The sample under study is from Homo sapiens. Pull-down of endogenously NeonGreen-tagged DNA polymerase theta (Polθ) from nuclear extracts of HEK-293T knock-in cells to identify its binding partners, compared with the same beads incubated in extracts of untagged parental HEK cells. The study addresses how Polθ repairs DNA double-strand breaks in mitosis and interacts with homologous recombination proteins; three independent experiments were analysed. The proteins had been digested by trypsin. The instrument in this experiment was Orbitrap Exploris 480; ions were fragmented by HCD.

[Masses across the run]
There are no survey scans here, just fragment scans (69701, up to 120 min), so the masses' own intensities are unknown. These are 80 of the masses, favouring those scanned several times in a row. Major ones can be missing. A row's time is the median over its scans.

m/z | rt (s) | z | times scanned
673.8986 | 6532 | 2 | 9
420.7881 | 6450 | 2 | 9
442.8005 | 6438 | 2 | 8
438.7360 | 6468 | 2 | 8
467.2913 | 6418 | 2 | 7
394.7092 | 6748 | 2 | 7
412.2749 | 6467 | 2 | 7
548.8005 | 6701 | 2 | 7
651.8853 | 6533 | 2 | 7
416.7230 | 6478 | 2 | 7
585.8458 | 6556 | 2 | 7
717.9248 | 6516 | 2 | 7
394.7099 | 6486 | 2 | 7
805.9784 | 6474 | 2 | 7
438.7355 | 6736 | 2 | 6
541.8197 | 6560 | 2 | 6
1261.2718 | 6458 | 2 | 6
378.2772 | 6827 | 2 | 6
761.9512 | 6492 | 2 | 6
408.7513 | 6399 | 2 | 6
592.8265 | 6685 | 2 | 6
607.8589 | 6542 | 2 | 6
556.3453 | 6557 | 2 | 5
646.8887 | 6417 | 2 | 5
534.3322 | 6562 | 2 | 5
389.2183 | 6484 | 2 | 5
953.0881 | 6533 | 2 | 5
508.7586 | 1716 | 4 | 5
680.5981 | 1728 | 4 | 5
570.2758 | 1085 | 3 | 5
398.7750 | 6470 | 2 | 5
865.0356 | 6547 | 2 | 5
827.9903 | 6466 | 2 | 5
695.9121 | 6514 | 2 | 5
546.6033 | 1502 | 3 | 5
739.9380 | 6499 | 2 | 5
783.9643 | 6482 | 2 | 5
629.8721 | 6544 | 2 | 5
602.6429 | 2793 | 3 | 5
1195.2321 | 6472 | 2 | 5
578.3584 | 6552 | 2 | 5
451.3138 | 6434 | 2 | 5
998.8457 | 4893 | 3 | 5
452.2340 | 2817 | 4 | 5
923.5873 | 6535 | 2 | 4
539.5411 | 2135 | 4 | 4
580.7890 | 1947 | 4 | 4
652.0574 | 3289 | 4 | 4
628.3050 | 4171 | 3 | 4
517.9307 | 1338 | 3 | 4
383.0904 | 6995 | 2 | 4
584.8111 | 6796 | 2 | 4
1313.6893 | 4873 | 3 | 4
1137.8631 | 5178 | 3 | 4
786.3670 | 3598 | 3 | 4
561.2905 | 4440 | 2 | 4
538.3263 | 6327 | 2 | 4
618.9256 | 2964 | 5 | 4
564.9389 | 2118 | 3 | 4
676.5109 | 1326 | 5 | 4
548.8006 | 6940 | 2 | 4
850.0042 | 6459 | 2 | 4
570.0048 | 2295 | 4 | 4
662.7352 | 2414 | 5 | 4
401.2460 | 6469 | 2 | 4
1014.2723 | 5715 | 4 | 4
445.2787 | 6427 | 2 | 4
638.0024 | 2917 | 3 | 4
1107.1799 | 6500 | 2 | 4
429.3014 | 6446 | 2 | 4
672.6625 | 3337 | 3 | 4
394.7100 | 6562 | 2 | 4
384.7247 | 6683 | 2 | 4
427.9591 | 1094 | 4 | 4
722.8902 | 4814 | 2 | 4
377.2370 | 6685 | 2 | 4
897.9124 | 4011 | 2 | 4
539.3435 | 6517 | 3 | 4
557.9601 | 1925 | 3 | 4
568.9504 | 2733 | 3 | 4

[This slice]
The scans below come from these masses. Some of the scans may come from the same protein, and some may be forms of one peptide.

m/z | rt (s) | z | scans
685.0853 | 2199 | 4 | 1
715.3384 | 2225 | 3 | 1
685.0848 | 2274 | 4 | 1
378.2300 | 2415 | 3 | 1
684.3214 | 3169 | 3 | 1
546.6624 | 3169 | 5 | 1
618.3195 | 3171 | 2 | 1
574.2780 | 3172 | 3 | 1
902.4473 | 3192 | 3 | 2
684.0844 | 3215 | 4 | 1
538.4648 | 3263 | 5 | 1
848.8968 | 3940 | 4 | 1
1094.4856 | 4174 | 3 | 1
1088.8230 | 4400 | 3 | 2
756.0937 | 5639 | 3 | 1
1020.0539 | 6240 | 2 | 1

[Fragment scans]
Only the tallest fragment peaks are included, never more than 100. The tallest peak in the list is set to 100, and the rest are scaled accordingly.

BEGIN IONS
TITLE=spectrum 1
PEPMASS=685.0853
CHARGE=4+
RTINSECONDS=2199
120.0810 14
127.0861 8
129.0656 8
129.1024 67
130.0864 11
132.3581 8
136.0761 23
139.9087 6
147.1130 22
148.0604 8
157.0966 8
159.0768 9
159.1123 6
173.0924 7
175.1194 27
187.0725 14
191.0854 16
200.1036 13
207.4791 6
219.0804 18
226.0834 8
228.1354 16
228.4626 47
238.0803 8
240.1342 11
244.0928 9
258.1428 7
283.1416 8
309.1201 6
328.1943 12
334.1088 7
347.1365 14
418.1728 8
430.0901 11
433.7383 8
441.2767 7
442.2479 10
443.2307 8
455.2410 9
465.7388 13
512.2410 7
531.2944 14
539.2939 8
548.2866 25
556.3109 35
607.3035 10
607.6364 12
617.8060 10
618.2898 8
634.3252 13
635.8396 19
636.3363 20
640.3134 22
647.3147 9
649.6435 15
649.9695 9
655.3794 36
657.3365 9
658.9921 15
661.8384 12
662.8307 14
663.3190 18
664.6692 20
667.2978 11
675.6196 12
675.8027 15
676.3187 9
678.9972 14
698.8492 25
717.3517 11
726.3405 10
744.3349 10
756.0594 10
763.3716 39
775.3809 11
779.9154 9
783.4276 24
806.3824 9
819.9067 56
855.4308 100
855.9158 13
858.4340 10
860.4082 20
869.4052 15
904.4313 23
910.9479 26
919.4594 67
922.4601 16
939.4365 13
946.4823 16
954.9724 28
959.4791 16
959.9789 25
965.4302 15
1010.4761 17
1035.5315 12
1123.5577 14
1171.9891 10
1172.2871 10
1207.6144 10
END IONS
Annotation:
m/z 147.1130: y1+
m/z 455.2410: y4+
m/z 939.4365: y8+
m/z 1010.4761: y9+
m/z 1123.5577: y10+
m/z 661.8384: y12++
m/z 904.4313: y17++
m/z 258.1428: b2+
m/z 443.2307: b4+
m/z 556.3109: b5+
m/z 655.3794: b6+
m/z 328.1943: b6++
m/z 783.4276: b7+
m/z 465.7388: b8++
m/z 129.1024: y1-H2O+
m/z 130.0864: y1-NH3+
m/z 775.3809: y7-NH3+
m/z 946.4823: y9-CH4SO+
m/z 617.8060: y11-NH3++
m/z 717.3517: y13-NH3++
m/z 860.4082: y16-NH3++
m/z 240.1342: b2-H2O+
m/z 855.4308: b16-H2O++
m/z 855.9158: b16-NH3++
m/z 244.0928: int ADG
m/z 334.1088: int M(+15.99)AD
m/z 347.1365: int QM(+15.99)A
Suggested sequence: KENALVQM(+15.99)ADGNQAQLAM(+15.99)SHLNGHK
Assignment confidence: 0.99
Source protein: Polypyrimidine tract-binding protein 1 (PTBP1, P26599)

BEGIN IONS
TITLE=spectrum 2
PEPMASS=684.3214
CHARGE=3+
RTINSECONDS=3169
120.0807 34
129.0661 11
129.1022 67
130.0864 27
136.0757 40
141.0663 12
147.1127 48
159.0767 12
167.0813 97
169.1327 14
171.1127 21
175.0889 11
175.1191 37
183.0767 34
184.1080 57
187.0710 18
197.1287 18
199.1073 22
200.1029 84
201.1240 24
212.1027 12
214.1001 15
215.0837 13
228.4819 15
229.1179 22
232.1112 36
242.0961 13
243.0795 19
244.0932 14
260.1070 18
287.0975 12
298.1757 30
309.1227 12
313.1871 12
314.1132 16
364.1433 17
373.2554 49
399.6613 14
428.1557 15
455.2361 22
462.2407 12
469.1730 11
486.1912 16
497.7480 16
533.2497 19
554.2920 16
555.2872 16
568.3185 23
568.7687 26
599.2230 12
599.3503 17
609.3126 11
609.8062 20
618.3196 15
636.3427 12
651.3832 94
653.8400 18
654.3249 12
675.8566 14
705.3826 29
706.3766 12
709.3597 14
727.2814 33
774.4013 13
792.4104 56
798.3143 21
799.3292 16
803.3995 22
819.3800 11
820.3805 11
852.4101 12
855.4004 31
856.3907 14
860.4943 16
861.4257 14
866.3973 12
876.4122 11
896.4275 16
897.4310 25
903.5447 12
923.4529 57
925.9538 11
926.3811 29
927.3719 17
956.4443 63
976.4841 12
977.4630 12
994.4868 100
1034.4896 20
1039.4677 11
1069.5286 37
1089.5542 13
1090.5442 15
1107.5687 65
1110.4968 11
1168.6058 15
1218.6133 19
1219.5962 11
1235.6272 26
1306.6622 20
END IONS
Annotation:
m/z 147.1127: y1+
m/z 455.2361: y4+
m/z 568.3185: y5+
m/z 705.3826: y6+
m/z 792.4104: y7+
m/z 923.4529: y8+
m/z 994.4868: y9+
m/z 497.7480: y9++
m/z 1107.5687: y10+
m/z 554.2920: y10++
m/z 1235.6272: y11+
m/z 618.3196: y11++
m/z 1306.6622: y12+
m/z 653.8400: y12++
m/z 803.3995: y15++
m/z 896.4275: y17++
m/z 260.1070: b2+
m/z 129.1022: y1-H2O+
m/z 130.0864: y1-NH3+
m/z 774.4013: y7-H2O+
m/z 976.4841: y9-H2O+
m/z 977.4630: y9-NH3+
m/z 1089.5542: y10-H2O+
m/z 1090.5442: y10-NH3+
m/z 1218.6133: y11-NH3+
m/z 609.3126: y11-H2O++
m/z 609.8062: y11-NH3++
m/z 709.3597: y13-NH3++
m/z 852.4101: y16-NH3++
m/z 242.0961: b2-H2O+
m/z 243.0795: b2-NH3+
m/z 314.1132: b3-NH3+
m/z 428.1557: b4-H2O+
m/z 599.2230: b6-H2O+
m/z 727.2814: b7-H2O+
m/z 798.3143: b8-H2O+
m/z 926.3811: b9-H2O+
m/z 927.3719: b9-NH3+
m/z 1039.4677: b10-H2O+
m/z 1110.4968: b11-H2O+
m/z 232.1112: a2+
m/z 159.0767: int AD-CO
m/z 187.0710: int AD
m/z 200.1029: int QA
m/z 244.0932: int ADG
m/z 287.0975: int DGN
m/z 313.1871: int AQL
Suggested sequence: QMADGNQAQLAMSHLNGHK
Assignment confidence: 0.99
Source protein: Polypyrimidine tract-binding protein 1 (PTBP1, P26599)

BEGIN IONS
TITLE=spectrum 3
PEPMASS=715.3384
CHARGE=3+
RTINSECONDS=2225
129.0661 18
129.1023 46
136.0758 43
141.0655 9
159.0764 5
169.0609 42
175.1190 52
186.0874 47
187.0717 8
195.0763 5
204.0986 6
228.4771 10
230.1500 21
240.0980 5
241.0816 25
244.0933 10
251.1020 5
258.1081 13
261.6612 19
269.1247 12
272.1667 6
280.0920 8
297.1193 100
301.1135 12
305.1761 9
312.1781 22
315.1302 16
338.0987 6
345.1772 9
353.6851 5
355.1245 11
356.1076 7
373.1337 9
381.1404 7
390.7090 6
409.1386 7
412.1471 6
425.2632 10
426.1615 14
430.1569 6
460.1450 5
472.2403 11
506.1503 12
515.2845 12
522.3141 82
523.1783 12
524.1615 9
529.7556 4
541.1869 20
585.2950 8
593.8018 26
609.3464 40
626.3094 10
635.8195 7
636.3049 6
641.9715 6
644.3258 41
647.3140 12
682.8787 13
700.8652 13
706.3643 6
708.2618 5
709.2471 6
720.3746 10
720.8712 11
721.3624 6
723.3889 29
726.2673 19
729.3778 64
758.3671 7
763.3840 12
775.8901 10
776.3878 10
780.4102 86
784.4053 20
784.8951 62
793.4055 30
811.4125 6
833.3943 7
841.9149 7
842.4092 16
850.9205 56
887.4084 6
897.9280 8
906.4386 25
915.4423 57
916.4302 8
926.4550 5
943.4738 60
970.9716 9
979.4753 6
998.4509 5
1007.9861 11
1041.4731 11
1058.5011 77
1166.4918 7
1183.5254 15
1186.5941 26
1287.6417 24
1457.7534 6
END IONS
Annotation:
m/z 175.1190: y1+
m/z 312.1781: y2+
m/z 425.2632: y3+
m/z 522.3141: y4+
m/z 261.6612: y4++
m/z 609.3464: y5+
m/z 305.1761: y5++
m/z 723.3889: y6+
m/z 780.4102: y7+
m/z 390.7090: y7++
m/z 943.4738: y8+
m/z 472.2403: y8++
m/z 1058.5011: y9+
m/z 529.7556: y9++
m/z 1186.5941: y10+
m/z 593.8018: y10++
m/z 1287.6417: y11+
m/z 644.3258: y11++
m/z 700.8652: y12++
m/z 1457.7534: y13+
m/z 729.3778: y13++
m/z 793.4055: y14++
m/z 850.9205: y15++
m/z 915.4423: y16++
m/z 979.4753: y17++
m/z 1007.9861: y18++
m/z 187.0717: b2+
m/z 315.1302: b3+
m/z 706.3643: y6-NH3+
m/z 353.6851: y6-NH3++
m/z 763.3840: y7-NH3+
m/z 926.4550: y8-NH3+
m/z 1041.4731: y9-NH3+
m/z 720.3746: y13-H2O++
m/z 720.8712: y13-NH3++
m/z 784.4053: y14-H2O++
m/z 784.8951: y14-NH3++
m/z 841.9149: y15-H2O++
m/z 842.4092: y15-NH3++
m/z 906.4386: y16-H2O++
m/z 169.0609: b2-H2O+
m/z 297.1193: b3-H2O+
m/z 426.1615: b4-H2O+
m/z 541.1869: b5-H2O+
m/z 726.2673: b7-H2O+
m/z 1183.5254: b11-H2O+
m/z 159.0764: a2+
m/z 186.0874: int GQ
m/z 230.1500: int TK
m/z 240.0980: int QE-H2O
m/z 244.0933: int DQ
m/z 258.1081: int QE
m/z 301.1135: int DQG
m/z 345.1772: int TKD
m/z 355.1245: int QED-H2O
m/z 373.1337: int QED
m/z 430.1569: int GQED
m/z 136.0758: immonium Y
Suggested sequence: EGQEDQGLTKDYGNSPLHR
Assignment confidence: 0.99
Source protein: Polypyrimidine tract-binding protein 1 (PTBP1, P26599)

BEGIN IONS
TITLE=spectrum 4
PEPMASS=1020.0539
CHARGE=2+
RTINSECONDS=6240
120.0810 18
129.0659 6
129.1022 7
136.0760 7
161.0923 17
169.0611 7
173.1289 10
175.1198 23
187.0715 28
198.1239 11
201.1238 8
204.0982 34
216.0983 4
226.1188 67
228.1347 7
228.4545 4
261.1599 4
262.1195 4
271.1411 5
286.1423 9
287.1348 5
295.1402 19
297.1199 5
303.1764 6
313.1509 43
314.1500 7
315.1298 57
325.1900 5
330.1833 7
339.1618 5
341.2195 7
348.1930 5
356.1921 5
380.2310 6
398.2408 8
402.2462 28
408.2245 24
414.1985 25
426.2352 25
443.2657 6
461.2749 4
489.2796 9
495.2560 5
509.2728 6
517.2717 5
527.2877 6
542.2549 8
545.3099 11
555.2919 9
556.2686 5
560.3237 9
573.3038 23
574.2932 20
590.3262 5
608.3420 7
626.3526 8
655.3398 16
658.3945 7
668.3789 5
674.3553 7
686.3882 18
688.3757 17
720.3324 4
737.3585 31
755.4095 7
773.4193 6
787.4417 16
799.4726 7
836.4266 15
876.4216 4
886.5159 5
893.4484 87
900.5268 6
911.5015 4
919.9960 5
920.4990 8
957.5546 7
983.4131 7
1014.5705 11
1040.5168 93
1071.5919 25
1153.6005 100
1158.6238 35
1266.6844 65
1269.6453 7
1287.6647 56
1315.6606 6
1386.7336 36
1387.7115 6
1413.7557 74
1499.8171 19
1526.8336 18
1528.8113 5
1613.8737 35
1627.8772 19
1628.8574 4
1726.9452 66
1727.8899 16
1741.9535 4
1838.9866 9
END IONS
Annotation:
m/z 175.1198: y1+
m/z 303.1764: y2+
m/z 402.2462: y3+
m/z 517.2717: y4+
m/z 574.2932: y5+
m/z 737.3585: y6+
m/z 836.4266: y7+
m/z 893.4484: y8+
m/z 1040.5168: y9+
m/z 1153.6005: y10+
m/z 1266.6844: y11+
m/z 1413.7557: y12+
m/z 1526.8336: y13+
m/z 1613.8737: y14+
m/z 1838.9866: y16+
m/z 919.9960: y16++
m/z 201.1238: b2+
m/z 426.2352: b4+
m/z 626.3526: b6+
m/z 773.4193: b7+
m/z 720.3324: y6-NH3+
m/z 876.4216: y8-NH3+
m/z 408.2245: b4-H2O+
m/z 495.2560: b5-H2O+
m/z 608.3420: b6-H2O+
m/z 755.4095: b7-H2O+
m/z 173.1289: a2+
m/z 398.2408: a4+
m/z 198.1239: int PQ-CO
m/z 216.0983: int QS
m/z 226.1188: int PQ
m/z 228.1347: int VQ
m/z 261.1599: int LF
m/z 295.1402: int PQS-H2O
m/z 313.1509: int PQS
m/z 330.1833: int SLF-H2O
m/z 348.1930: int SLF
m/z 414.1985: int TPQS
m/z 461.2749: int SLFI
m/z 573.3038: int PQSLF
m/z 686.3882: int PQSLFI
m/z 120.0810: immonium F
m/z 136.0760: immonium Y
m/z 920.4990: y16++ isotope
Suggested sequence: VTPQSLFILFGVYGDVQR
Assignment confidence: 0.99
Source protein: Polypyrimidine tract-binding protein 1 (PTBP1, P26599)

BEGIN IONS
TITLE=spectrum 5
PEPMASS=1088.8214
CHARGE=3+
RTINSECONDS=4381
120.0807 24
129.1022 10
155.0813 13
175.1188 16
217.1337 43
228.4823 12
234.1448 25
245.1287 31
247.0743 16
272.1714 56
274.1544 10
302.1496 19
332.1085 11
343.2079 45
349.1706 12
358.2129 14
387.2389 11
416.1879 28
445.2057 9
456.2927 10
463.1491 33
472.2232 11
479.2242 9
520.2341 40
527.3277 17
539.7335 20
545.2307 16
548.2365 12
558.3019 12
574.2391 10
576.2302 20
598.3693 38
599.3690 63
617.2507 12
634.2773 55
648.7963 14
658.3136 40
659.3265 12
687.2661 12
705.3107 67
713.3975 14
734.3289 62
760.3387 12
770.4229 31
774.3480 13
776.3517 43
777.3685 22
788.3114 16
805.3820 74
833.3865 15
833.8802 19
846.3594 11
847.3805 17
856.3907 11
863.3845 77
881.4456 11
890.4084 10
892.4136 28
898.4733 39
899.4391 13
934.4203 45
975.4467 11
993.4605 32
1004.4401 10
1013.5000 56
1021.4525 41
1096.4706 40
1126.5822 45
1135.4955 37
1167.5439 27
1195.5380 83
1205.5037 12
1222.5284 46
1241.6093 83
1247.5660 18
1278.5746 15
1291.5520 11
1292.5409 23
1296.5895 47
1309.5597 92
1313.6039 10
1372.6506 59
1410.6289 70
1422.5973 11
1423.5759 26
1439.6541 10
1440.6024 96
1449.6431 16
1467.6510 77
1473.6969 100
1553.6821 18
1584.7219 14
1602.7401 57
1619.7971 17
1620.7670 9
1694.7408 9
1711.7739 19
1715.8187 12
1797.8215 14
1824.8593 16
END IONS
Annotation:
m/z 234.1448: y2+
m/z 349.1706: y3+
m/z 520.2341: y5+
m/z 634.2773: y6+
m/z 705.3107: y7+
m/z 776.3517: y8+
m/z 863.3845: y9+
m/z 934.4203: y10+
m/z 1021.4525: y11+
m/z 1135.4955: y12+
m/z 1222.5284: y13+
m/z 1309.5597: y14+
m/z 1440.6024: y15+
m/z 1553.6821: y16+
m/z 416.1879: b4+
m/z 545.2307: b5+
m/z 658.3136: b6+
m/z 805.3820: b7+
m/z 892.4136: b8+
m/z 993.4605: b9+
m/z 1096.4706: b10+
m/z 1195.5380: b11+
m/z 1296.5895: b12+
m/z 648.7963: b12++
m/z 1410.6289: b13+
m/z 1467.6510: b14+
m/z 734.3289: b14++
m/z 1711.7739: b16+
m/z 856.3907: b16++
m/z 1824.8593: b17+
m/z 129.1022: y1-H2O+
m/z 445.2057: y4-H2O+
m/z 617.2507: y6-NH3+
m/z 846.3594: y9-NH3+
m/z 1205.5037: y13-NH3+
m/z 1291.5520: y14-H2O+
m/z 1292.5409: y14-NH3+
m/z 1422.5973: y15-H2O+
m/z 1423.5759: y15-NH3+
m/z 890.4084: y18-H2O++
m/z 975.4467: b9-H2O+
m/z 539.7335: b10-H2O++
m/z 1278.5746: b12-H2O+
m/z 1449.6431: b14-H2O+
m/z 774.3480: b15-NH3++
m/z 1694.7408: b16-NH3+
m/z 847.3805: b16-H2O++
m/z 1167.5439: a11+
m/z 1439.6541: a14+
m/z 155.0813: int GP
m/z 217.1337: int PF-CO
m/z 245.1287: int PF
m/z 302.1496: int GPF
m/z 332.1085: int SDE
m/z 358.2129: int PFI
m/z 120.0807: immonium F
Suggested sequence: RGSDELFSTCVTNGPFIMSSNSASAANGNDSK
Assignment confidence: 0.99
Source protein: Polypyrimidine tract-binding protein 1 (PTBP1, P26599)
Looks chimeric with: MDTDLETMDLDQGGEALAPR, 2+, precursor 1089.48. Ions: y1+ 175.1188, b2+ 247.0743, y2+ 272.1714, y3+ 343.2079, y4+ 456.2927, b4+ 463.1491, y5+ 527.3277, b5+ 576.2302, y7+ 713.3975, y9+ 898.4733, y10+ 1013.5000, y11+ 1126.5822, y12+ 1241.6093, y13+ 1372.6506, y14+ 1473.6969, y15+ 1602.7401, y16+ 1715.8187

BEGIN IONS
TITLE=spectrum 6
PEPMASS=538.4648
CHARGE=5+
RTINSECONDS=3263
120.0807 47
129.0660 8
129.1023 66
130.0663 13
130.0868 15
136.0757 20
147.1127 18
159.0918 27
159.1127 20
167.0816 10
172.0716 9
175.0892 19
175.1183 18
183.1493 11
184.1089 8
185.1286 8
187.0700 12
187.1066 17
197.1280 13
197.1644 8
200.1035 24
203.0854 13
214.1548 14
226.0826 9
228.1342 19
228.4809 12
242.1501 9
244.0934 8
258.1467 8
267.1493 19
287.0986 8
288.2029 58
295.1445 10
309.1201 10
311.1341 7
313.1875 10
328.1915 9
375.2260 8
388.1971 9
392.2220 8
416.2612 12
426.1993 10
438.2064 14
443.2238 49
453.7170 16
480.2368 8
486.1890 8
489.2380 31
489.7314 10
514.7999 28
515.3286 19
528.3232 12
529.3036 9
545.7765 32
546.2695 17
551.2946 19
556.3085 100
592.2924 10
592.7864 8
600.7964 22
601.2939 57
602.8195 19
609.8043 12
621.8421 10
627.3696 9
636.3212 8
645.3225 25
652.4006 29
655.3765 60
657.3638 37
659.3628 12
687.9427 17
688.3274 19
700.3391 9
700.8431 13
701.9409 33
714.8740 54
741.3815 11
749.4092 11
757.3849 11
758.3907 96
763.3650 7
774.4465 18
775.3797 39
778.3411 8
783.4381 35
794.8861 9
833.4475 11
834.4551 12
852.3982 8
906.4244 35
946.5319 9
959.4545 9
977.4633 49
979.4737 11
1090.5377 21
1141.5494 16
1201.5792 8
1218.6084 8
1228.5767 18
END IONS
Against scan 1, the neutral mass is about 49.02 Da lighter. Shared peaks include that scan's b2+, b4+, b5+, b6+, b6++, b7+ and y1+.
Annotation:
m/z 147.1127: y1+
m/z 438.2064: y4+
m/z 551.2946: y5+
m/z 775.3797: y7+
m/z 388.1971: y7++
m/z 906.4244: y8+
m/z 453.7170: y8++
m/z 977.4633: y9+
m/z 489.2380: y9++
m/z 1090.5377: y10+
m/z 545.7765: y10++
m/z 1218.6084: y11+
m/z 609.8043: y11++
m/z 645.3225: y12++
m/z 794.8861: y15++
m/z 852.3982: y16++
m/z 258.1467: b2+
m/z 443.2238: b4+
m/z 556.3085: b5+
m/z 655.3765: b6+
m/z 328.1915: b6++
m/z 783.4381: b7+
m/z 392.2220: b7++
m/z 700.3391: b13++
m/z 129.1023: y1-H2O+
m/z 130.0868: y1-NH3+
m/z 267.1493: y2-NH3+
m/z 757.3849: y7-H2O+
m/z 959.4545: y9-H2O+
m/z 480.2368: y9-H2O++
m/z 1201.5792: y11-NH3+
m/z 600.7964: y11-H2O++
m/z 601.2939: y11-NH3++
m/z 636.3212: y12-H2O++
m/z 700.8431: y13-NH3++
m/z 426.1993: b4-NH3+
m/z 172.0716: int GN
m/z 175.0892: int MA-CO
m/z 185.1286: int AL
m/z 187.0700: int AD
m/z 200.1035: int QA
m/z 203.0854: int MA
m/z 214.1548: int QL-CO
m/z 226.0826: int EN-H2O
m/z 228.1342: int VQ
m/z 242.1501: int QL
m/z 244.0934: int EN
m/z 287.0986: int DGN
m/z 313.1875: int AQL
Suggested sequence: KENALVQMADGNQAQLAMSHLN(-17.03)GHK
Assignment confidence: 0.70
Source protein: Polypyrimidine tract-binding protein 1 (PTBP1, P26599), if the peptide is right

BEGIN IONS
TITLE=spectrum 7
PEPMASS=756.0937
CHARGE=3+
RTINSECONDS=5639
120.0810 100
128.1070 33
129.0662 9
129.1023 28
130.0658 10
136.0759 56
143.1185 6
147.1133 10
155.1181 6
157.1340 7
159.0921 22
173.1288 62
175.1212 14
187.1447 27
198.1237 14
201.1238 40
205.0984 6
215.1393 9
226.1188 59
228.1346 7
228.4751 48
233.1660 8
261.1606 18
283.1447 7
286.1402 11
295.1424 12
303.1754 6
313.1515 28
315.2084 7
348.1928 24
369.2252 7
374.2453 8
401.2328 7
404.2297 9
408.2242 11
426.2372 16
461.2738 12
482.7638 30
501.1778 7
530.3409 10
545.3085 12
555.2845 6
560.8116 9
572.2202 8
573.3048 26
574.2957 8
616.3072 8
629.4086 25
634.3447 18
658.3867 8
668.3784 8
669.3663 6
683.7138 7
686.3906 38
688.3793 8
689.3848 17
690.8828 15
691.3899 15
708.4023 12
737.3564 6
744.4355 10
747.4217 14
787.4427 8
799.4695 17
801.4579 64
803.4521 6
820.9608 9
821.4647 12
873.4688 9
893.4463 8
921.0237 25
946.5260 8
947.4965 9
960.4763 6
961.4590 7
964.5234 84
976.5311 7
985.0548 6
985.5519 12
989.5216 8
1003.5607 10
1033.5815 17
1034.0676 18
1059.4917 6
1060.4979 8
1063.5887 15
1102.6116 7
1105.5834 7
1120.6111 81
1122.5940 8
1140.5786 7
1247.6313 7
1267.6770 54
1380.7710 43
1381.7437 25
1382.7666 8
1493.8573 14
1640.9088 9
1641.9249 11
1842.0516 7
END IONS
Relative to scan 4, this peptide measures about 227.17 Da heavier. Shared peaks include scan 4's b2+ and b4+. Shifted by that mass: scan 4's y2+ to 530.3409 (y4+ here), y3+ to 629.4086 (y5+ here), y4+ to 744.4355 (y6+ here), y5+ to 801.4579 (y7+ here), y6+ to 964.5234 (y8+ here).
Annotation:
m/z 147.1133: y1+
m/z 530.3409: y4+
m/z 629.4086: y5+
m/z 315.2084: y5++
m/z 744.4355: y6+
m/z 801.4579: y7+
m/z 401.2328: y7++
m/z 964.5234: y8+
m/z 482.7638: y8++
m/z 1063.5887: y9+
m/z 1120.6111: y10+
m/z 560.8116: y10++
m/z 1267.6770: y11+
m/z 634.3447: y11++
m/z 1380.7710: y12+
m/z 690.8828: y12++
m/z 1493.8573: y13+
m/z 747.4217: y13++
m/z 1640.9088: y14+
m/z 820.9608: y14++
m/z 921.0237: y16++
m/z 985.0548: y17++
m/z 1033.5815: y18++
m/z 689.3848: y18+++
m/z 201.1238: b2+
m/z 426.2372: b4+
m/z 129.1023: y1-H2O+
m/z 947.4965: y8-NH3+
m/z 1102.6116: y10-H2O+
m/z 976.5311: y17-NH3++
m/z 408.2242: b4-H2O+
m/z 173.1288: a2+
m/z 198.1237: int PQ-CO
m/z 205.0984: int FG
m/z 226.1188: int PQ
m/z 228.1346: int VQ
m/z 233.1660: int LF-CO
m/z 261.1606: int LF
m/z 295.1424: int PQS-H2O
m/z 313.1515: int PQS
m/z 348.1928: int SLF
m/z 374.2453: int LFI
m/z 461.2738: int SLFI
m/z 573.3048: int PQSLF
m/z 686.3906: int PQSLFI
m/z 120.0810: immonium F
m/z 136.0759: immonium Y
m/z 691.3899: y12++ isotope
m/z 821.4647: y14++ isotope
m/z 985.5519: y17++ isotope
m/z 1641.9249: y14+ isotope
Suggested sequence: VTPQSLFILFGVYGDVQRVK
Assignment confidence: 0.99
Source protein: Polypyrimidine tract-binding protein 1 (PTBP1, P26599)

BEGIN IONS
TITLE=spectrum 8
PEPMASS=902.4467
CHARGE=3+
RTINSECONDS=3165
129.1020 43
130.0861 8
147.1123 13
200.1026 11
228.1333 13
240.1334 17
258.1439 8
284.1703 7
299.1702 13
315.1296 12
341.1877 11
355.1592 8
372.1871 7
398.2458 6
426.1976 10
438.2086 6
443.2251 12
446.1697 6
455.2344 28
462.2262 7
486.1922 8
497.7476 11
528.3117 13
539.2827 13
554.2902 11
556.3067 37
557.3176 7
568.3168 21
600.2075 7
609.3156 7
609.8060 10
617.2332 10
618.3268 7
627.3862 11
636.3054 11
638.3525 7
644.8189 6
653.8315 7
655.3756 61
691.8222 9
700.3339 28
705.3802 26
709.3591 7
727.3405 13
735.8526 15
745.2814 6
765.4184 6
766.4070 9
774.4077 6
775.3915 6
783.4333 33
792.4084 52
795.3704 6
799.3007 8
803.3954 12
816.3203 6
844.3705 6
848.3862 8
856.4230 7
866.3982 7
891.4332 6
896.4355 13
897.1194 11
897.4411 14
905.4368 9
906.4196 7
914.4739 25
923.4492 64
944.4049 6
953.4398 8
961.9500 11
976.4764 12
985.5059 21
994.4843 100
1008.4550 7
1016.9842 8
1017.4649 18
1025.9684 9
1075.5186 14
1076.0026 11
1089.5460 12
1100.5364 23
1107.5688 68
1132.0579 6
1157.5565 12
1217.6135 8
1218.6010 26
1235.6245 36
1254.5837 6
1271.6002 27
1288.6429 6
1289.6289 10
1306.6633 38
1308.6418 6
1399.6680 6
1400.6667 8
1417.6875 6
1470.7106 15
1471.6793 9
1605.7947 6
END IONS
Compared with scan 1, this peptide measures about 31.99 Da lighter. The peaks in common include scan 1's b2+, b4+, b5+, b6+, b7+, y1+ and y4+.
Annotation:
m/z 147.1123: y1+
m/z 284.1703: y2+
m/z 341.1877: y3+
m/z 455.2344: y4+
m/z 568.3168: y5+
m/z 705.3802: y6+
m/z 792.4084: y7+
m/z 923.4492: y8+
m/z 462.2262: y8++
m/z 994.4843: y9+
m/z 497.7476: y9++
m/z 1107.5688: y10+
m/z 554.2902: y10++
m/z 1235.6245: y11+
m/z 1306.6633: y12+
m/z 653.8315: y12++
m/z 1605.7947: y15+
m/z 803.3954: y15++
m/z 896.4355: y17++
m/z 961.9500: y18++
m/z 1025.9684: y19++
m/z 1075.5186: y20++
m/z 1132.0579: y21++
m/z 258.1439: b2+
m/z 372.1871: b3+
m/z 443.2251: b4+
m/z 556.3067: b5+
m/z 655.3756: b6+
m/z 783.4333: b7+
m/z 914.4739: b8+
m/z 985.5059: b9+
m/z 1100.5364: b10+
m/z 1157.5565: b11+
m/z 1271.6002: b12+
m/z 636.3054: b12++
m/z 1399.6680: b13+
m/z 700.3339: b13++
m/z 1470.7106: b14+
m/z 735.8526: b14++
m/z 856.4230: b16++
m/z 129.1020: y1-H2O+
m/z 130.0861: y1-NH3+
m/z 438.2086: y4-NH3+
m/z 905.4368: y8-H2O+
m/z 906.4196: y8-NH3+
m/z 976.4764: y9-H2O+
m/z 1217.6135: y11-H2O+
m/z 1218.6010: y11-NH3+
m/z 609.3156: y11-H2O++
m/z 609.8060: y11-NH3++
m/z 1288.6429: y12-H2O+
m/z 1289.6289: y12-NH3+
m/z 1417.6875: y13-NH3+
m/z 709.3591: y13-NH3++
m/z 953.4398: y18-NH3++
m/z 1017.4649: y19-NH3++
m/z 240.1334: b2-H2O+
m/z 355.1592: b3-NH3+
m/z 426.1976: b4-NH3+
m/z 539.2827: b5-NH3+
m/z 638.3525: b6-NH3+
m/z 765.4184: b7-H2O+
m/z 766.4070: b7-NH3+
m/z 897.4411: b8-NH3+
m/z 1254.5837: b12-NH3+
m/z 691.8222: b13-NH3++
m/z 727.3405: b14-NH3++
m/z 528.3117: a5+
m/z 200.1026: int QA
m/z 228.1333: int VQ
m/z 299.1702: int NAL
m/z 315.1296: int ENA
m/z 446.1697: int QMAD
m/z 1400.6667: b13+ isotope
Suggested sequence: KENALVQMADGNQAQLAMSHLNGHK
Assignment confidence: 0.99
Source protein: Polypyrimidine tract-binding protein 1 (PTBP1, P26599)

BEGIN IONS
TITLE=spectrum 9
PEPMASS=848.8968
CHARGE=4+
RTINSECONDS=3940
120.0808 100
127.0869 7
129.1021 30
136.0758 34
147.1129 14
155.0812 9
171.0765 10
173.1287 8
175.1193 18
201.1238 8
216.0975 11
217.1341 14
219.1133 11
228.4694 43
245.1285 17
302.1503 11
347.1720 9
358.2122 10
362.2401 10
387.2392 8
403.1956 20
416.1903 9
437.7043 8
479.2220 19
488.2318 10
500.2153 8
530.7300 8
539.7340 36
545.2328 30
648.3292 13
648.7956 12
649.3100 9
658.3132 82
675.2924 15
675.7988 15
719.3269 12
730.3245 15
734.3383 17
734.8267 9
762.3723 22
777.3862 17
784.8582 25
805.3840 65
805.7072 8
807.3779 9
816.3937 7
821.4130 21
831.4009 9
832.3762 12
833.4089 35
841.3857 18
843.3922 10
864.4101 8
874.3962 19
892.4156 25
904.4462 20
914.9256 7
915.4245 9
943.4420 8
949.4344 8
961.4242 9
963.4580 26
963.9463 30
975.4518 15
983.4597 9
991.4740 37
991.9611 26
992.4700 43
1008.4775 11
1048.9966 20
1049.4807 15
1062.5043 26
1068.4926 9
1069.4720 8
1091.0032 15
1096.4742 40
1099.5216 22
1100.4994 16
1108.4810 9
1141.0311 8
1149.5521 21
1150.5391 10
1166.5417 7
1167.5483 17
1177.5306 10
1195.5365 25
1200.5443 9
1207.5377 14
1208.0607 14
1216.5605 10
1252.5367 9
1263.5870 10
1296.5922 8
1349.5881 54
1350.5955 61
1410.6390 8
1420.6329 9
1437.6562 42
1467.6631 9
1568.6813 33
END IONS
Against scan 5, this peptide measures about 128.12 Da heavier. Recurring here: scan 5's b8+, b10+, b11+, b12+, b12++, b13+, b14+ and b14++. Shifted by that mass: scan 5's y7+ to 833.4089 (y8+ here), y11+ to 1149.5521 (y12+ here), y12+ to 1263.5870 (y13+ here), y14+ to 1437.6562 (y15+ here).
Annotation:
m/z 147.1129: y1+
m/z 362.2401: y3+
m/z 648.3292: y6+
m/z 762.3723: y7+
m/z 833.4089: y8+
m/z 904.4462: y9+
m/z 302.1503: y9+++
m/z 991.4740: y10+
m/z 1062.5043: y11+
m/z 1149.5521: y12+
m/z 1263.5870: y13+
m/z 1437.6562: y15+
m/z 719.3269: y15++
m/z 1568.6813: y16+
m/z 784.8582: y16++
m/z 841.3857: y17++
m/z 914.9256: y18++
m/z 963.4580: y19++
m/z 991.9611: y20++
m/z 1048.9966: y21++
m/z 1099.5216: y22++
m/z 1200.5443: y24++
m/z 416.1903: b4+
m/z 545.2328: b5+
m/z 658.3132: b6+
m/z 805.3840: b7+
m/z 403.1956: b7++
m/z 892.4156: b8+
m/z 1096.4742: b10+
m/z 1195.5365: b11+
m/z 1296.5922: b12+
m/z 648.7956: b12++
m/z 1410.6390: b13+
m/z 1467.6631: b14+
m/z 734.3383: b14++
m/z 129.1021: y1-H2O+
m/z 816.3937: y8-NH3+
m/z 1420.6329: y15-NH3+
m/z 832.3762: y17-H2O++
m/z 983.4597: y20-NH3++
m/z 1091.0032: y22-NH3++
m/z 874.3962: b8-H2O+
m/z 437.7043: b8-H2O++
m/z 975.4518: b9-H2O+
m/z 488.2318: b9-H2O++
m/z 539.7340: b10-H2O++
m/z 1177.5306: b11-H2O+
m/z 777.3862: a7+
m/z 1167.5483: a11+
m/z 127.0869: int GP-CO
m/z 155.0812: int GP
m/z 173.1287: int VT-CO
m/z 201.1238: int VT
m/z 216.0975: int TN
m/z 217.1341: int PF-CO
m/z 245.1285: int PF
m/z 358.2122: int PFI
m/z 120.0808: immonium F
m/z 915.4245: y18++ isotope
m/z 992.4700: y20++ isotope
Suggested sequence: RGSDELFSTCVTNGPFIMSSNSASAANGNDSKK
Assignment confidence: 0.90
Source protein: Polypyrimidine tract-binding protein 1 (PTBP1, P26599)

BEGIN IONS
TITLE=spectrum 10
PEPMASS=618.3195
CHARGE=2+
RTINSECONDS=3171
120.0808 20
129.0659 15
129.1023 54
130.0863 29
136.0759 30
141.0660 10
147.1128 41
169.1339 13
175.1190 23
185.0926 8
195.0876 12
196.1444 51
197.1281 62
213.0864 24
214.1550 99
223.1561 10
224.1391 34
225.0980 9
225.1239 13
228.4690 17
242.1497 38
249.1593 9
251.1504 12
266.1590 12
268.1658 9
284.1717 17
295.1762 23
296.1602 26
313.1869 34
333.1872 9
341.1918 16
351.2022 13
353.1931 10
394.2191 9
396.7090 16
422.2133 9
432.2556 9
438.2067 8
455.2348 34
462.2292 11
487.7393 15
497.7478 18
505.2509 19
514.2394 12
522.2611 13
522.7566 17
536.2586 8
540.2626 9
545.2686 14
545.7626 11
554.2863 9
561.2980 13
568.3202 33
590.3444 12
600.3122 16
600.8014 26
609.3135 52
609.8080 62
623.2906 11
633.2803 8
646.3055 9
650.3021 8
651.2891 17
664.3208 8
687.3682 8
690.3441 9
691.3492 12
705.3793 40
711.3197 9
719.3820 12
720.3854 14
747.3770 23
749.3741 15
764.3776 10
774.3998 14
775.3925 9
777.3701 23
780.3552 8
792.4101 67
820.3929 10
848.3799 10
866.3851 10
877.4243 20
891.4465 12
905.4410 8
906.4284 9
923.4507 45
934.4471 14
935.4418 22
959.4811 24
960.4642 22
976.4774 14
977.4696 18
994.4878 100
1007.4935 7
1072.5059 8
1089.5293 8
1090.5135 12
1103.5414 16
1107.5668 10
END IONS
Against scan 2, this peptide measures about 815.32 Da lighter. Shared peaks include that scan's y5+, y6+, y7+, y8+, y9+, y9++, y10+ and y10++.
Annotation:
m/z 147.1128: y1+
m/z 284.1717: y2+
m/z 341.1918: y3+
m/z 455.2348: y4+
m/z 568.3202: y5+
m/z 705.3793: y6+
m/z 353.1931: y6++
m/z 792.4101: y7+
m/z 396.7090: y7++
m/z 923.4507: y8+
m/z 462.2292: y8++
m/z 994.4878: y9+
m/z 497.7478: y9++
m/z 1107.5668: y10+
m/z 554.2863: y10++
m/z 242.1497: b2+
m/z 313.1869: b3+
m/z 1089.5293: b10+
m/z 545.2686: b10++
m/z 129.1023: y1-H2O+
m/z 130.0863: y1-NH3+
m/z 266.1590: y2-H2O+
m/z 438.2067: y4-NH3+
m/z 774.3998: y7-H2O+
m/z 905.4410: y8-H2O+
m/z 906.4284: y8-NH3+
m/z 976.4774: y9-H2O+
m/z 977.4696: y9-NH3+
m/z 224.1391: b2-H2O+
m/z 225.1239: b2-NH3+
m/z 295.1762: b3-H2O+
m/z 296.1602: b3-NH3+
m/z 650.3021: b6-H2O+
m/z 651.2891: b6-NH3+
m/z 764.3776: b7-NH3+
m/z 934.4471: b9-H2O+
m/z 935.4418: b9-NH3+
m/z 1072.5059: b10-NH3+
m/z 536.2586: b10-H2O++
m/z 214.1550: a2+
m/z 609.3135: precursor-H2O++
m/z 609.8080: precursor-NH3++
m/z 195.0876: int GH
m/z 223.1561: int HL-CO
m/z 225.0980: int SH
m/z 251.1504: int HL
m/z 422.2133: int HLNG
Suggested sequence: QLAMSHLNGHK
Assignment confidence: 0.99
Source protein: Polypyrimidine tract-binding protein 1 (PTBP1, P26599)

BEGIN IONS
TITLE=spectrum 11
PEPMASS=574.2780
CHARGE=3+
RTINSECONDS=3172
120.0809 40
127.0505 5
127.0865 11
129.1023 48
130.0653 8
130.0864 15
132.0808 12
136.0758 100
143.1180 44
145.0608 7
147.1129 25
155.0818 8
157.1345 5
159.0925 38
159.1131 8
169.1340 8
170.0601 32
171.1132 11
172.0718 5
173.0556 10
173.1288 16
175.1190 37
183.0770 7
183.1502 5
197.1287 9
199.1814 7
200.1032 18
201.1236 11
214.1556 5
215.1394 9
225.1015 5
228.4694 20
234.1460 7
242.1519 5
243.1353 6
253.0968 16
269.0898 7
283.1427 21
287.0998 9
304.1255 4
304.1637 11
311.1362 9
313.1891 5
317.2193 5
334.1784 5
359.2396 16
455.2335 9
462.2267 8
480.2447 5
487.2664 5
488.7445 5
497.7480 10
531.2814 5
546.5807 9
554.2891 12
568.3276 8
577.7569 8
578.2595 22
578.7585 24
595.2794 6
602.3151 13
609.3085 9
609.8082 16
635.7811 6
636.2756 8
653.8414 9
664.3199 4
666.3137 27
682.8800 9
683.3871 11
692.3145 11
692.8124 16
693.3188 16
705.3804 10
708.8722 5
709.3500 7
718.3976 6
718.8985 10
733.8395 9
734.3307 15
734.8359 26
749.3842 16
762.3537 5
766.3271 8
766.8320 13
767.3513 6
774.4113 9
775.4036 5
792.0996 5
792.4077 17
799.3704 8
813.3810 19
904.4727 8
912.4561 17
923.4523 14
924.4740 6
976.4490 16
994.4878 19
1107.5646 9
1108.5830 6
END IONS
Compared with scan 2, the neutral mass is about 330.13 Da lighter. The peaks in common include that scan's y6+, y7+, y8+, y9+, y9++, y10+, y10++ and y12++.
Annotation:
m/z 147.1129: y1+
m/z 455.2335: y4+
m/z 568.3276: y5+
m/z 705.3804: y6+
m/z 792.4077: y7+
m/z 923.4523: y8+
m/z 462.2267: y8++
m/z 994.4878: y9+
m/z 497.7480: y9++
m/z 1107.5646: y10+
m/z 554.2891: y10++
m/z 653.8414: y12++
m/z 173.0556: b2+
m/z 287.0998: b3+
m/z 129.1023: y1-H2O+
m/z 130.0864: y1-NH3+
m/z 774.4113: y7-H2O+
m/z 488.7445: y9-H2O++
m/z 609.3085: y11-H2O++
m/z 609.8082: y11-NH3++
m/z 708.8722: y13-H2O++
m/z 709.3500: y13-NH3++
m/z 269.0898: b3-H2O+
m/z 145.0608: a2+
Suggested sequence: DGNQAQLAMSHLNGHK
Assignment confidence: 0.99
Source protein: Polypyrimidine tract-binding protein 1 (PTBP1, P26599)

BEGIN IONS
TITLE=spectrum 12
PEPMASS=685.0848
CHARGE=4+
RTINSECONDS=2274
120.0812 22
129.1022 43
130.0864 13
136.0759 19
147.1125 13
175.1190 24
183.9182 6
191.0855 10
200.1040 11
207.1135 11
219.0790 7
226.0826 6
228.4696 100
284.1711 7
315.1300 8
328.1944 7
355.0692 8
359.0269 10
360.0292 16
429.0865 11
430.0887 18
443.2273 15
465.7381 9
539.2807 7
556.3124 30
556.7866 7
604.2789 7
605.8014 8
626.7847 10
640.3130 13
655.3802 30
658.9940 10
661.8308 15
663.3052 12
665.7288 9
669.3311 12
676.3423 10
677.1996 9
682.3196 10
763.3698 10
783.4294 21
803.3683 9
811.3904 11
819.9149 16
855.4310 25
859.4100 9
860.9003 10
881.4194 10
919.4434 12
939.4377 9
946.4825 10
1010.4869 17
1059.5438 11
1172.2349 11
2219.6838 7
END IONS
Same precursor as scan 1. The peaks in common include scan 1's b6+, b6++, b7+, b8++, y1+, y8+, y9+ and y12++.
Annotation:
m/z 147.1125: y1+
m/z 284.1711: y2+
m/z 939.4377: y8+
m/z 1010.4869: y9+
m/z 661.8308: y12++
m/z 811.3904: y15++
m/z 443.2273: b4+
m/z 556.3124: b5+
m/z 655.3802: b6+
m/z 328.1944: b6++
m/z 783.4294: b7+
m/z 465.7381: b8++
m/z 129.1022: y1-H2O+
m/z 130.0864: y1-NH3+
m/z 946.4825: y9-CH4SO+
m/z 539.2807: b5-NH3+
m/z 855.4310: b16-H2O++
m/z 315.1300: int ENA
Suggested sequence: KENALVQM(+15.99)ADGNQAQLAM(+15.99)SHLNGHK
Assignment confidence: 0.90
Source protein: Polypyrimidine tract-binding protein 1 (PTBP1, P26599)

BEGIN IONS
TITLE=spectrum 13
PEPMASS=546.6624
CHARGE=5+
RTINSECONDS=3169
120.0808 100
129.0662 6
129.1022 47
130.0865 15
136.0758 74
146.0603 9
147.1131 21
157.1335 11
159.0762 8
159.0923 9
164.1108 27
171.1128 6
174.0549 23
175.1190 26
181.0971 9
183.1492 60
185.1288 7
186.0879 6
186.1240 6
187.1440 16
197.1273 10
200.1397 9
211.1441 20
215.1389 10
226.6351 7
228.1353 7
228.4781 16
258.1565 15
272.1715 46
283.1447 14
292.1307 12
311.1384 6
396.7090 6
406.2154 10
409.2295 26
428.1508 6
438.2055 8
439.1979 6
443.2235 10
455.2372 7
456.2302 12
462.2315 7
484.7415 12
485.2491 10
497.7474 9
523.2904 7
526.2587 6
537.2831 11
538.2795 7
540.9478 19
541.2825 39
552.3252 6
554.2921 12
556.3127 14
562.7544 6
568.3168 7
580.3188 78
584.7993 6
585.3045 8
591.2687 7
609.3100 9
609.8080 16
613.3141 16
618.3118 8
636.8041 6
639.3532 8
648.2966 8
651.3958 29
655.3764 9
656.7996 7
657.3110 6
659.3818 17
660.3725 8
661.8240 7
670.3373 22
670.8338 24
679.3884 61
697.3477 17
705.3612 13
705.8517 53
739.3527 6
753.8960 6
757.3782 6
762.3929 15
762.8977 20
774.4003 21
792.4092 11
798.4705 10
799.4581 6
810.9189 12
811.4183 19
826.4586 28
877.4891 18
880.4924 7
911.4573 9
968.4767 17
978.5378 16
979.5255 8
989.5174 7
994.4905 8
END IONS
Compared with scan 8, this peptide measures about 23.96 Da heavier. Recurring here: scan 8's y1+, y4+, y5+, y7+, y8++, y9+, y9++ and y10++. Moved by the same mass, divided by the ion's charge: that scan's b12++ to 648.2966.
Annotation:
m/z 147.1131: y1+
m/z 455.2372: y4+
m/z 568.3168: y5+
m/z 792.4092: y7+
m/z 396.7090: y7++
m/z 462.2315: y8++
m/z 994.4905: y9+
m/z 497.7474: y9++
m/z 554.2921: y10++
m/z 618.3118: y11++
m/z 443.2235: b4+
m/z 556.3127: b5+
m/z 655.3764: b6+
m/z 562.7544: b10++
m/z 591.2687: b11++
m/z 648.2966: b12++
m/z 129.1022: y1-H2O+
m/z 130.0865: y1-NH3+
m/z 438.2055: y4-NH3+
m/z 774.4003: y7-H2O+
m/z 609.3100: y11-H2O++
m/z 609.8080: y11-NH3++
m/z 968.4767: b9-NH3+
m/z 484.7415: b9-NH3++
Suggested sequence: KENALVQMADGNQAQLAMSHLNGHK plus an aluminium ion in place of three protons (+23.958 Da), site not determined
Assignment confidence: 0.90
Source protein: Polypyrimidine tract-binding protein 1 (PTBP1, P26599)

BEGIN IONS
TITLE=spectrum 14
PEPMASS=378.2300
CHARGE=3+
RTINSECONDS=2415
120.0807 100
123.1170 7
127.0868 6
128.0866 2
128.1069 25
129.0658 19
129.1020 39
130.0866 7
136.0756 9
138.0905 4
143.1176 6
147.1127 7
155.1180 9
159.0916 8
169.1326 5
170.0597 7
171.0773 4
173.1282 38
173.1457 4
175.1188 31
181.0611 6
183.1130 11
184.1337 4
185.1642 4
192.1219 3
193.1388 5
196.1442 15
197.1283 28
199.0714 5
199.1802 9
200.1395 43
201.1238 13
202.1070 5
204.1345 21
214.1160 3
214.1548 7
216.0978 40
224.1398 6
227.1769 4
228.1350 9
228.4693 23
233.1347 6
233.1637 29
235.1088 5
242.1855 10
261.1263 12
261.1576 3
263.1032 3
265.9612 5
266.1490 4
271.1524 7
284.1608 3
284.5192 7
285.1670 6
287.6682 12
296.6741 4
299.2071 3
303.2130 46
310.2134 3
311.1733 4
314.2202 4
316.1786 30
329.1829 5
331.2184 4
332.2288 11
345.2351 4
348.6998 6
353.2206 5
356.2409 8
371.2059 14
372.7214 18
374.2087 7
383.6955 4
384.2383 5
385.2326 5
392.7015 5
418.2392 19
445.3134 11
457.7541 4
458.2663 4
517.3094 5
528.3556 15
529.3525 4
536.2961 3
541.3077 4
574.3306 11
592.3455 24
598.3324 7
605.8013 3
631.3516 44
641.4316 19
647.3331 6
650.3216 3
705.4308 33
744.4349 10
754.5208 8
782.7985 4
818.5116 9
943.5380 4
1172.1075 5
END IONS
Annotation:
m/z 147.1127: y1+
m/z 204.1345: y2+
m/z 332.2288: y3+
m/z 445.3134: y4+
m/z 592.3455: y5+
m/z 296.6741: y5++
m/z 705.4308: y6+
m/z 353.2206: y6++
m/z 818.5116: y7+
m/z 517.3094: y9++
m/z 201.1238: b2+
m/z 129.1020: y1-H2O+
m/z 130.0866: y1-NH3+
m/z 314.2202: y3-H2O+
m/z 641.4316: y6-CH4SO+
m/z 754.5208: y7-CH4SO+
m/z 458.2663: y8-NH3++
m/z 183.1130: b2-H2O+
m/z 173.1282: a2+
Suggested sequence: VTNLLM(+15.99)LKGK
Assignment confidence: 0.70
Other candidates: VTNILM(+15.99)LKGK [0.30]
I/L variants: identical fragment masses.
Source protein: Polypyrimidine tract-binding protein 1 (PTBP1, P26599) (or a close relative)

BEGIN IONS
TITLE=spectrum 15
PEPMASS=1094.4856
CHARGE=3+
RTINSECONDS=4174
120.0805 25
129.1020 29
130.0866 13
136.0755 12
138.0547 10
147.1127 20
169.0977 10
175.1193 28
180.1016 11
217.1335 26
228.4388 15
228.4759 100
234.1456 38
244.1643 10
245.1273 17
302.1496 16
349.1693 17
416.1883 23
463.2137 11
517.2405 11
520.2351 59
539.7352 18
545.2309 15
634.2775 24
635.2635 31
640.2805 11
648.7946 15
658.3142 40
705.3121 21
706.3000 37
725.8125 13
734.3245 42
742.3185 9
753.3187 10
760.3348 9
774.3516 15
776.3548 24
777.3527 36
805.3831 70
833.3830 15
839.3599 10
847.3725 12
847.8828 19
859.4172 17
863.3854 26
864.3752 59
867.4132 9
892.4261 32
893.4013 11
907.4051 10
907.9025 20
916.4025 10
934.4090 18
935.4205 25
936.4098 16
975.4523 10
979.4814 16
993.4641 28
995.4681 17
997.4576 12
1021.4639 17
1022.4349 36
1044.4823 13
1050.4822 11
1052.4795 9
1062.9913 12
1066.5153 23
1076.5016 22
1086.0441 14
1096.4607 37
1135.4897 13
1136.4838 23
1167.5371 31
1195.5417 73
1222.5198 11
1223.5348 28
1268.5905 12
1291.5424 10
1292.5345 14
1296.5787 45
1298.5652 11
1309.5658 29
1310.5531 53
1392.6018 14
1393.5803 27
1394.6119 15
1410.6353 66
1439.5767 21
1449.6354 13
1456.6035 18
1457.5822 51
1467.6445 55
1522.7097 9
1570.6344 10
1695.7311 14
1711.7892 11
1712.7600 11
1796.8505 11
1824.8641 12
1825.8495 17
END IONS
Against scan 5, the neutral mass is about 16.99 Da heavier. Shared peaks include scan 5's b13+, b14+, b14++, b16+, b17+, y2+, y3+ and y5+. Moved by the same mass: that scan's y15+ to 1457.5822.
Annotation:
m/z 147.1127: y1+
m/z 234.1456: y2+
m/z 349.1693: y3+
m/z 463.2137: y4+
m/z 520.2351: y5+
m/z 635.2635: y6+
m/z 706.3000: y7+
m/z 864.3752: y9+
m/z 935.4205: y10+
m/z 1022.4349: y11+
m/z 1136.4838: y12+
m/z 1223.5348: y13+
m/z 1310.5531: y14+
m/z 1457.5822: y15+
m/z 907.9025: y18++
m/z 936.4098: y19++
m/z 416.1883: b4+
m/z 545.2309: b5+
m/z 658.3142: b6+
m/z 805.3831: b7+
m/z 892.4261: b8+
m/z 993.4641: b9+
m/z 1096.4607: b10+
m/z 1195.5417: b11+
m/z 1296.5787: b12+
m/z 648.7946: b12++
m/z 1410.6353: b13+
m/z 1467.6445: b14+
m/z 734.3245: b14++
m/z 1711.7892: b16+
m/z 1824.8641: b17+
m/z 129.1020: y1-H2O+
m/z 130.0866: y1-NH3+
m/z 1292.5345: y14-H2O+
m/z 1393.5803: y15-CH4SO+
m/z 1439.5767: y15-H2O+
m/z 975.4523: b9-H2O+
m/z 539.7352: b10-H2O++
m/z 640.2805: b12-NH3++
m/z 1392.6018: b13-H2O+
m/z 1449.6354: b14-H2O+
m/z 725.8125: b14-NH3++
m/z 774.3516: b15-NH3++
m/z 847.3725: b16-H2O++
m/z 847.8828: b16-NH3++
m/z 1021.4639: b19-NH3++
m/z 517.2405: a5+
m/z 1268.5905: a12+
m/z 217.1335: int PF-CO
m/z 245.1273: int PF
m/z 302.1496: int GPF
m/z 120.0805: immonium F
Suggested sequence: RGSDELFSTCVTNGPFIM(+15.99)SSNSASAAN(+0.98)GNDSK
Assignment confidence: 0.50
Other candidates: RGSDELFSTCVTNGPFIM(+15.99)SSN(+0.98)SASAANGNDSK [0.20]; RGSDELFSTCVTNGPFIM(+15.99)SSNSASAANGNDSK selected as M+1 [0.05]
Source protein: Polypyrimidine tract-binding protein 1 (PTBP1, P26599), if the peptide is right

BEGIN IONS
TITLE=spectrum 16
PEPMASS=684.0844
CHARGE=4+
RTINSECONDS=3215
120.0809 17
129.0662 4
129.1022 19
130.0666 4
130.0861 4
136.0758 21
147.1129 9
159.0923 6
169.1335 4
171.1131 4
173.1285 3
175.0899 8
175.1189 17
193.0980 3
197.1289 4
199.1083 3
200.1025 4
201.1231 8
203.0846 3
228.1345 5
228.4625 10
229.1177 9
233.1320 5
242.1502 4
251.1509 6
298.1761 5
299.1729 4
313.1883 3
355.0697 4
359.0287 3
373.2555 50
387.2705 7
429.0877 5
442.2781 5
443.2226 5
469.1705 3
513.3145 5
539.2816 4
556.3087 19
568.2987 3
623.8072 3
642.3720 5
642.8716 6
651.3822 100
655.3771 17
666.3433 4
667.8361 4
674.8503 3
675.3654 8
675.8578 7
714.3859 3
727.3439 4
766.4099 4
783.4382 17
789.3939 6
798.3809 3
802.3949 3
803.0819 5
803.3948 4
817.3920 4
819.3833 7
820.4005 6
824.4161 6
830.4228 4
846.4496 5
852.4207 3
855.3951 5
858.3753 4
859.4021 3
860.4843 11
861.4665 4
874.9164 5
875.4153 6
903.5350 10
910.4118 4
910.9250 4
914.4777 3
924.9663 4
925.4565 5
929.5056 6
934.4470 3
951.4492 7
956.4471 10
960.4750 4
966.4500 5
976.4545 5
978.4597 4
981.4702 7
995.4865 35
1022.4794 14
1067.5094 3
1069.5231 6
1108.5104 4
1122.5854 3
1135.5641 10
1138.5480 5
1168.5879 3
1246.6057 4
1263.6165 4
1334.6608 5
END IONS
Relative to scan 8, the neutral mass is about 27.99 Da heavier. Recurring here: scan 8's b4+, b5+, b6+, b7+, b8+ and y1+. Moved by the same mass, divided by the ion's charge: that scan's y7+ to 820.4005, y8+ to 951.4492, y9+ to 1022.4794, y10+ to 1135.5641, y10++ to 568.2987.
Annotation:
m/z 147.1129: y1+
m/z 820.4005: y7+
m/z 951.4492: y8+
m/z 1022.4794: y9+
m/z 1135.5641: y10+
m/z 568.2987: y10++
m/z 1263.6165: y11+
m/z 1334.6608: y12+
m/z 667.8361: y12++
m/z 817.3920: y15++
m/z 874.9164: y16++
m/z 910.4118: y17++
m/z 443.2226: b4+
m/z 556.3087: b5+
m/z 655.3771: b6+
m/z 783.4382: b7+
m/z 914.4777: b8+
m/z 798.3809: b22+++
m/z 129.1022: y1-H2O+
m/z 130.0861: y1-NH3+
m/z 802.3949: y7-H2O+
m/z 803.3948: y7-NH3+
m/z 1246.6057: y11-NH3+
m/z 623.8072: y11-NH3++
m/z 539.2816: b5-NH3+
m/z 766.4099: b7-NH3+
m/z 727.3439: b14-NH3++
m/z 299.1729: int NAL
m/z 313.1883: int AQL
m/z 875.4153: y16++ isotope
Suggested sequence: KENALVQMADGNQAQLAMS(+27.99)HLNGHK
Assignment confidence: 0.80
Source protein: Polypyrimidine tract-binding protein 1 (PTBP1, P26599), if the peptide is right

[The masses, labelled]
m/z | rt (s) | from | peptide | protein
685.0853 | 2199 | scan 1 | KENALVQM(+15.99)ADGNQAQLAM(+15.99)SHLNGHK | PTBP1
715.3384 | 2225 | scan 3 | EGQEDQGLTKDYGNSPLHR | PTBP1
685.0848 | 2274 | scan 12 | KENALVQM(+15.99)ADGNQAQLAM(+15.99)SHLNGHK | PTBP1
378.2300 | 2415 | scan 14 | VTNLLM(+15.99)LKGK (I or L uncertain) | PTBP1 (or a close relative)
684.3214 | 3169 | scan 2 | QMADGNQAQLAMSHLNGHK | PTBP1
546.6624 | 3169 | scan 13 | KENALVQMADGNQAQLAMSHLNGHK plus an aluminium ion in place of three protons (+23.958 Da), site not determined | PTBP1
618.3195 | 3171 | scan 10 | QLAMSHLNGHK | PTBP1
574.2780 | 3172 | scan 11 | DGNQAQLAMSHLNGHK | PTBP1
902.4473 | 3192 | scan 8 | KENALVQMADGNQAQLAMSHLNGHK | PTBP1
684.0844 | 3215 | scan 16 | KENALVQMADGNQAQLAMS(+27.99)HLNGHK (uncertain) | PTBP1, if the peptide is right
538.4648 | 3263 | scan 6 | KENALVQMADGNQAQLAMSHLN(-17.03)GHK (uncertain) | PTBP1, if the peptide is right
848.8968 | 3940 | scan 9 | RGSDELFSTCVTNGPFIMSSNSASAANGNDSKK | PTBP1
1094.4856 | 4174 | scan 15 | RGSDELFSTCVTNGPFIM(+15.99)SSNSASAAN(+0.98)GNDSK (uncertain) | PTBP1, if the peptide is right
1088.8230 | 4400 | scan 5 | RGSDELFSTCVTNGPFIMSSNSASAANGNDSK | PTBP1
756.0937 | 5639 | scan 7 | VTPQSLFILFGVYGDVQRVK | PTBP1
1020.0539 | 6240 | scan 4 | VTPQSLFILFGVYGDVQR | PTBP1

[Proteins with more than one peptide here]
- Scans 1, 2, 3, 4, 5, 7, 8, 9, 10, 11, 12, 13 and 14: 10 peptides of Polypyrimidine tract-binding protein 1 (PTBP1, P26599). These scans cover residues 14-46, 85-94, 375-394, 400-424 and 445-463 of its 557 residues. 1 of the peptides could also come from a close relative. Scans 6, 15 and 16 may belong here too.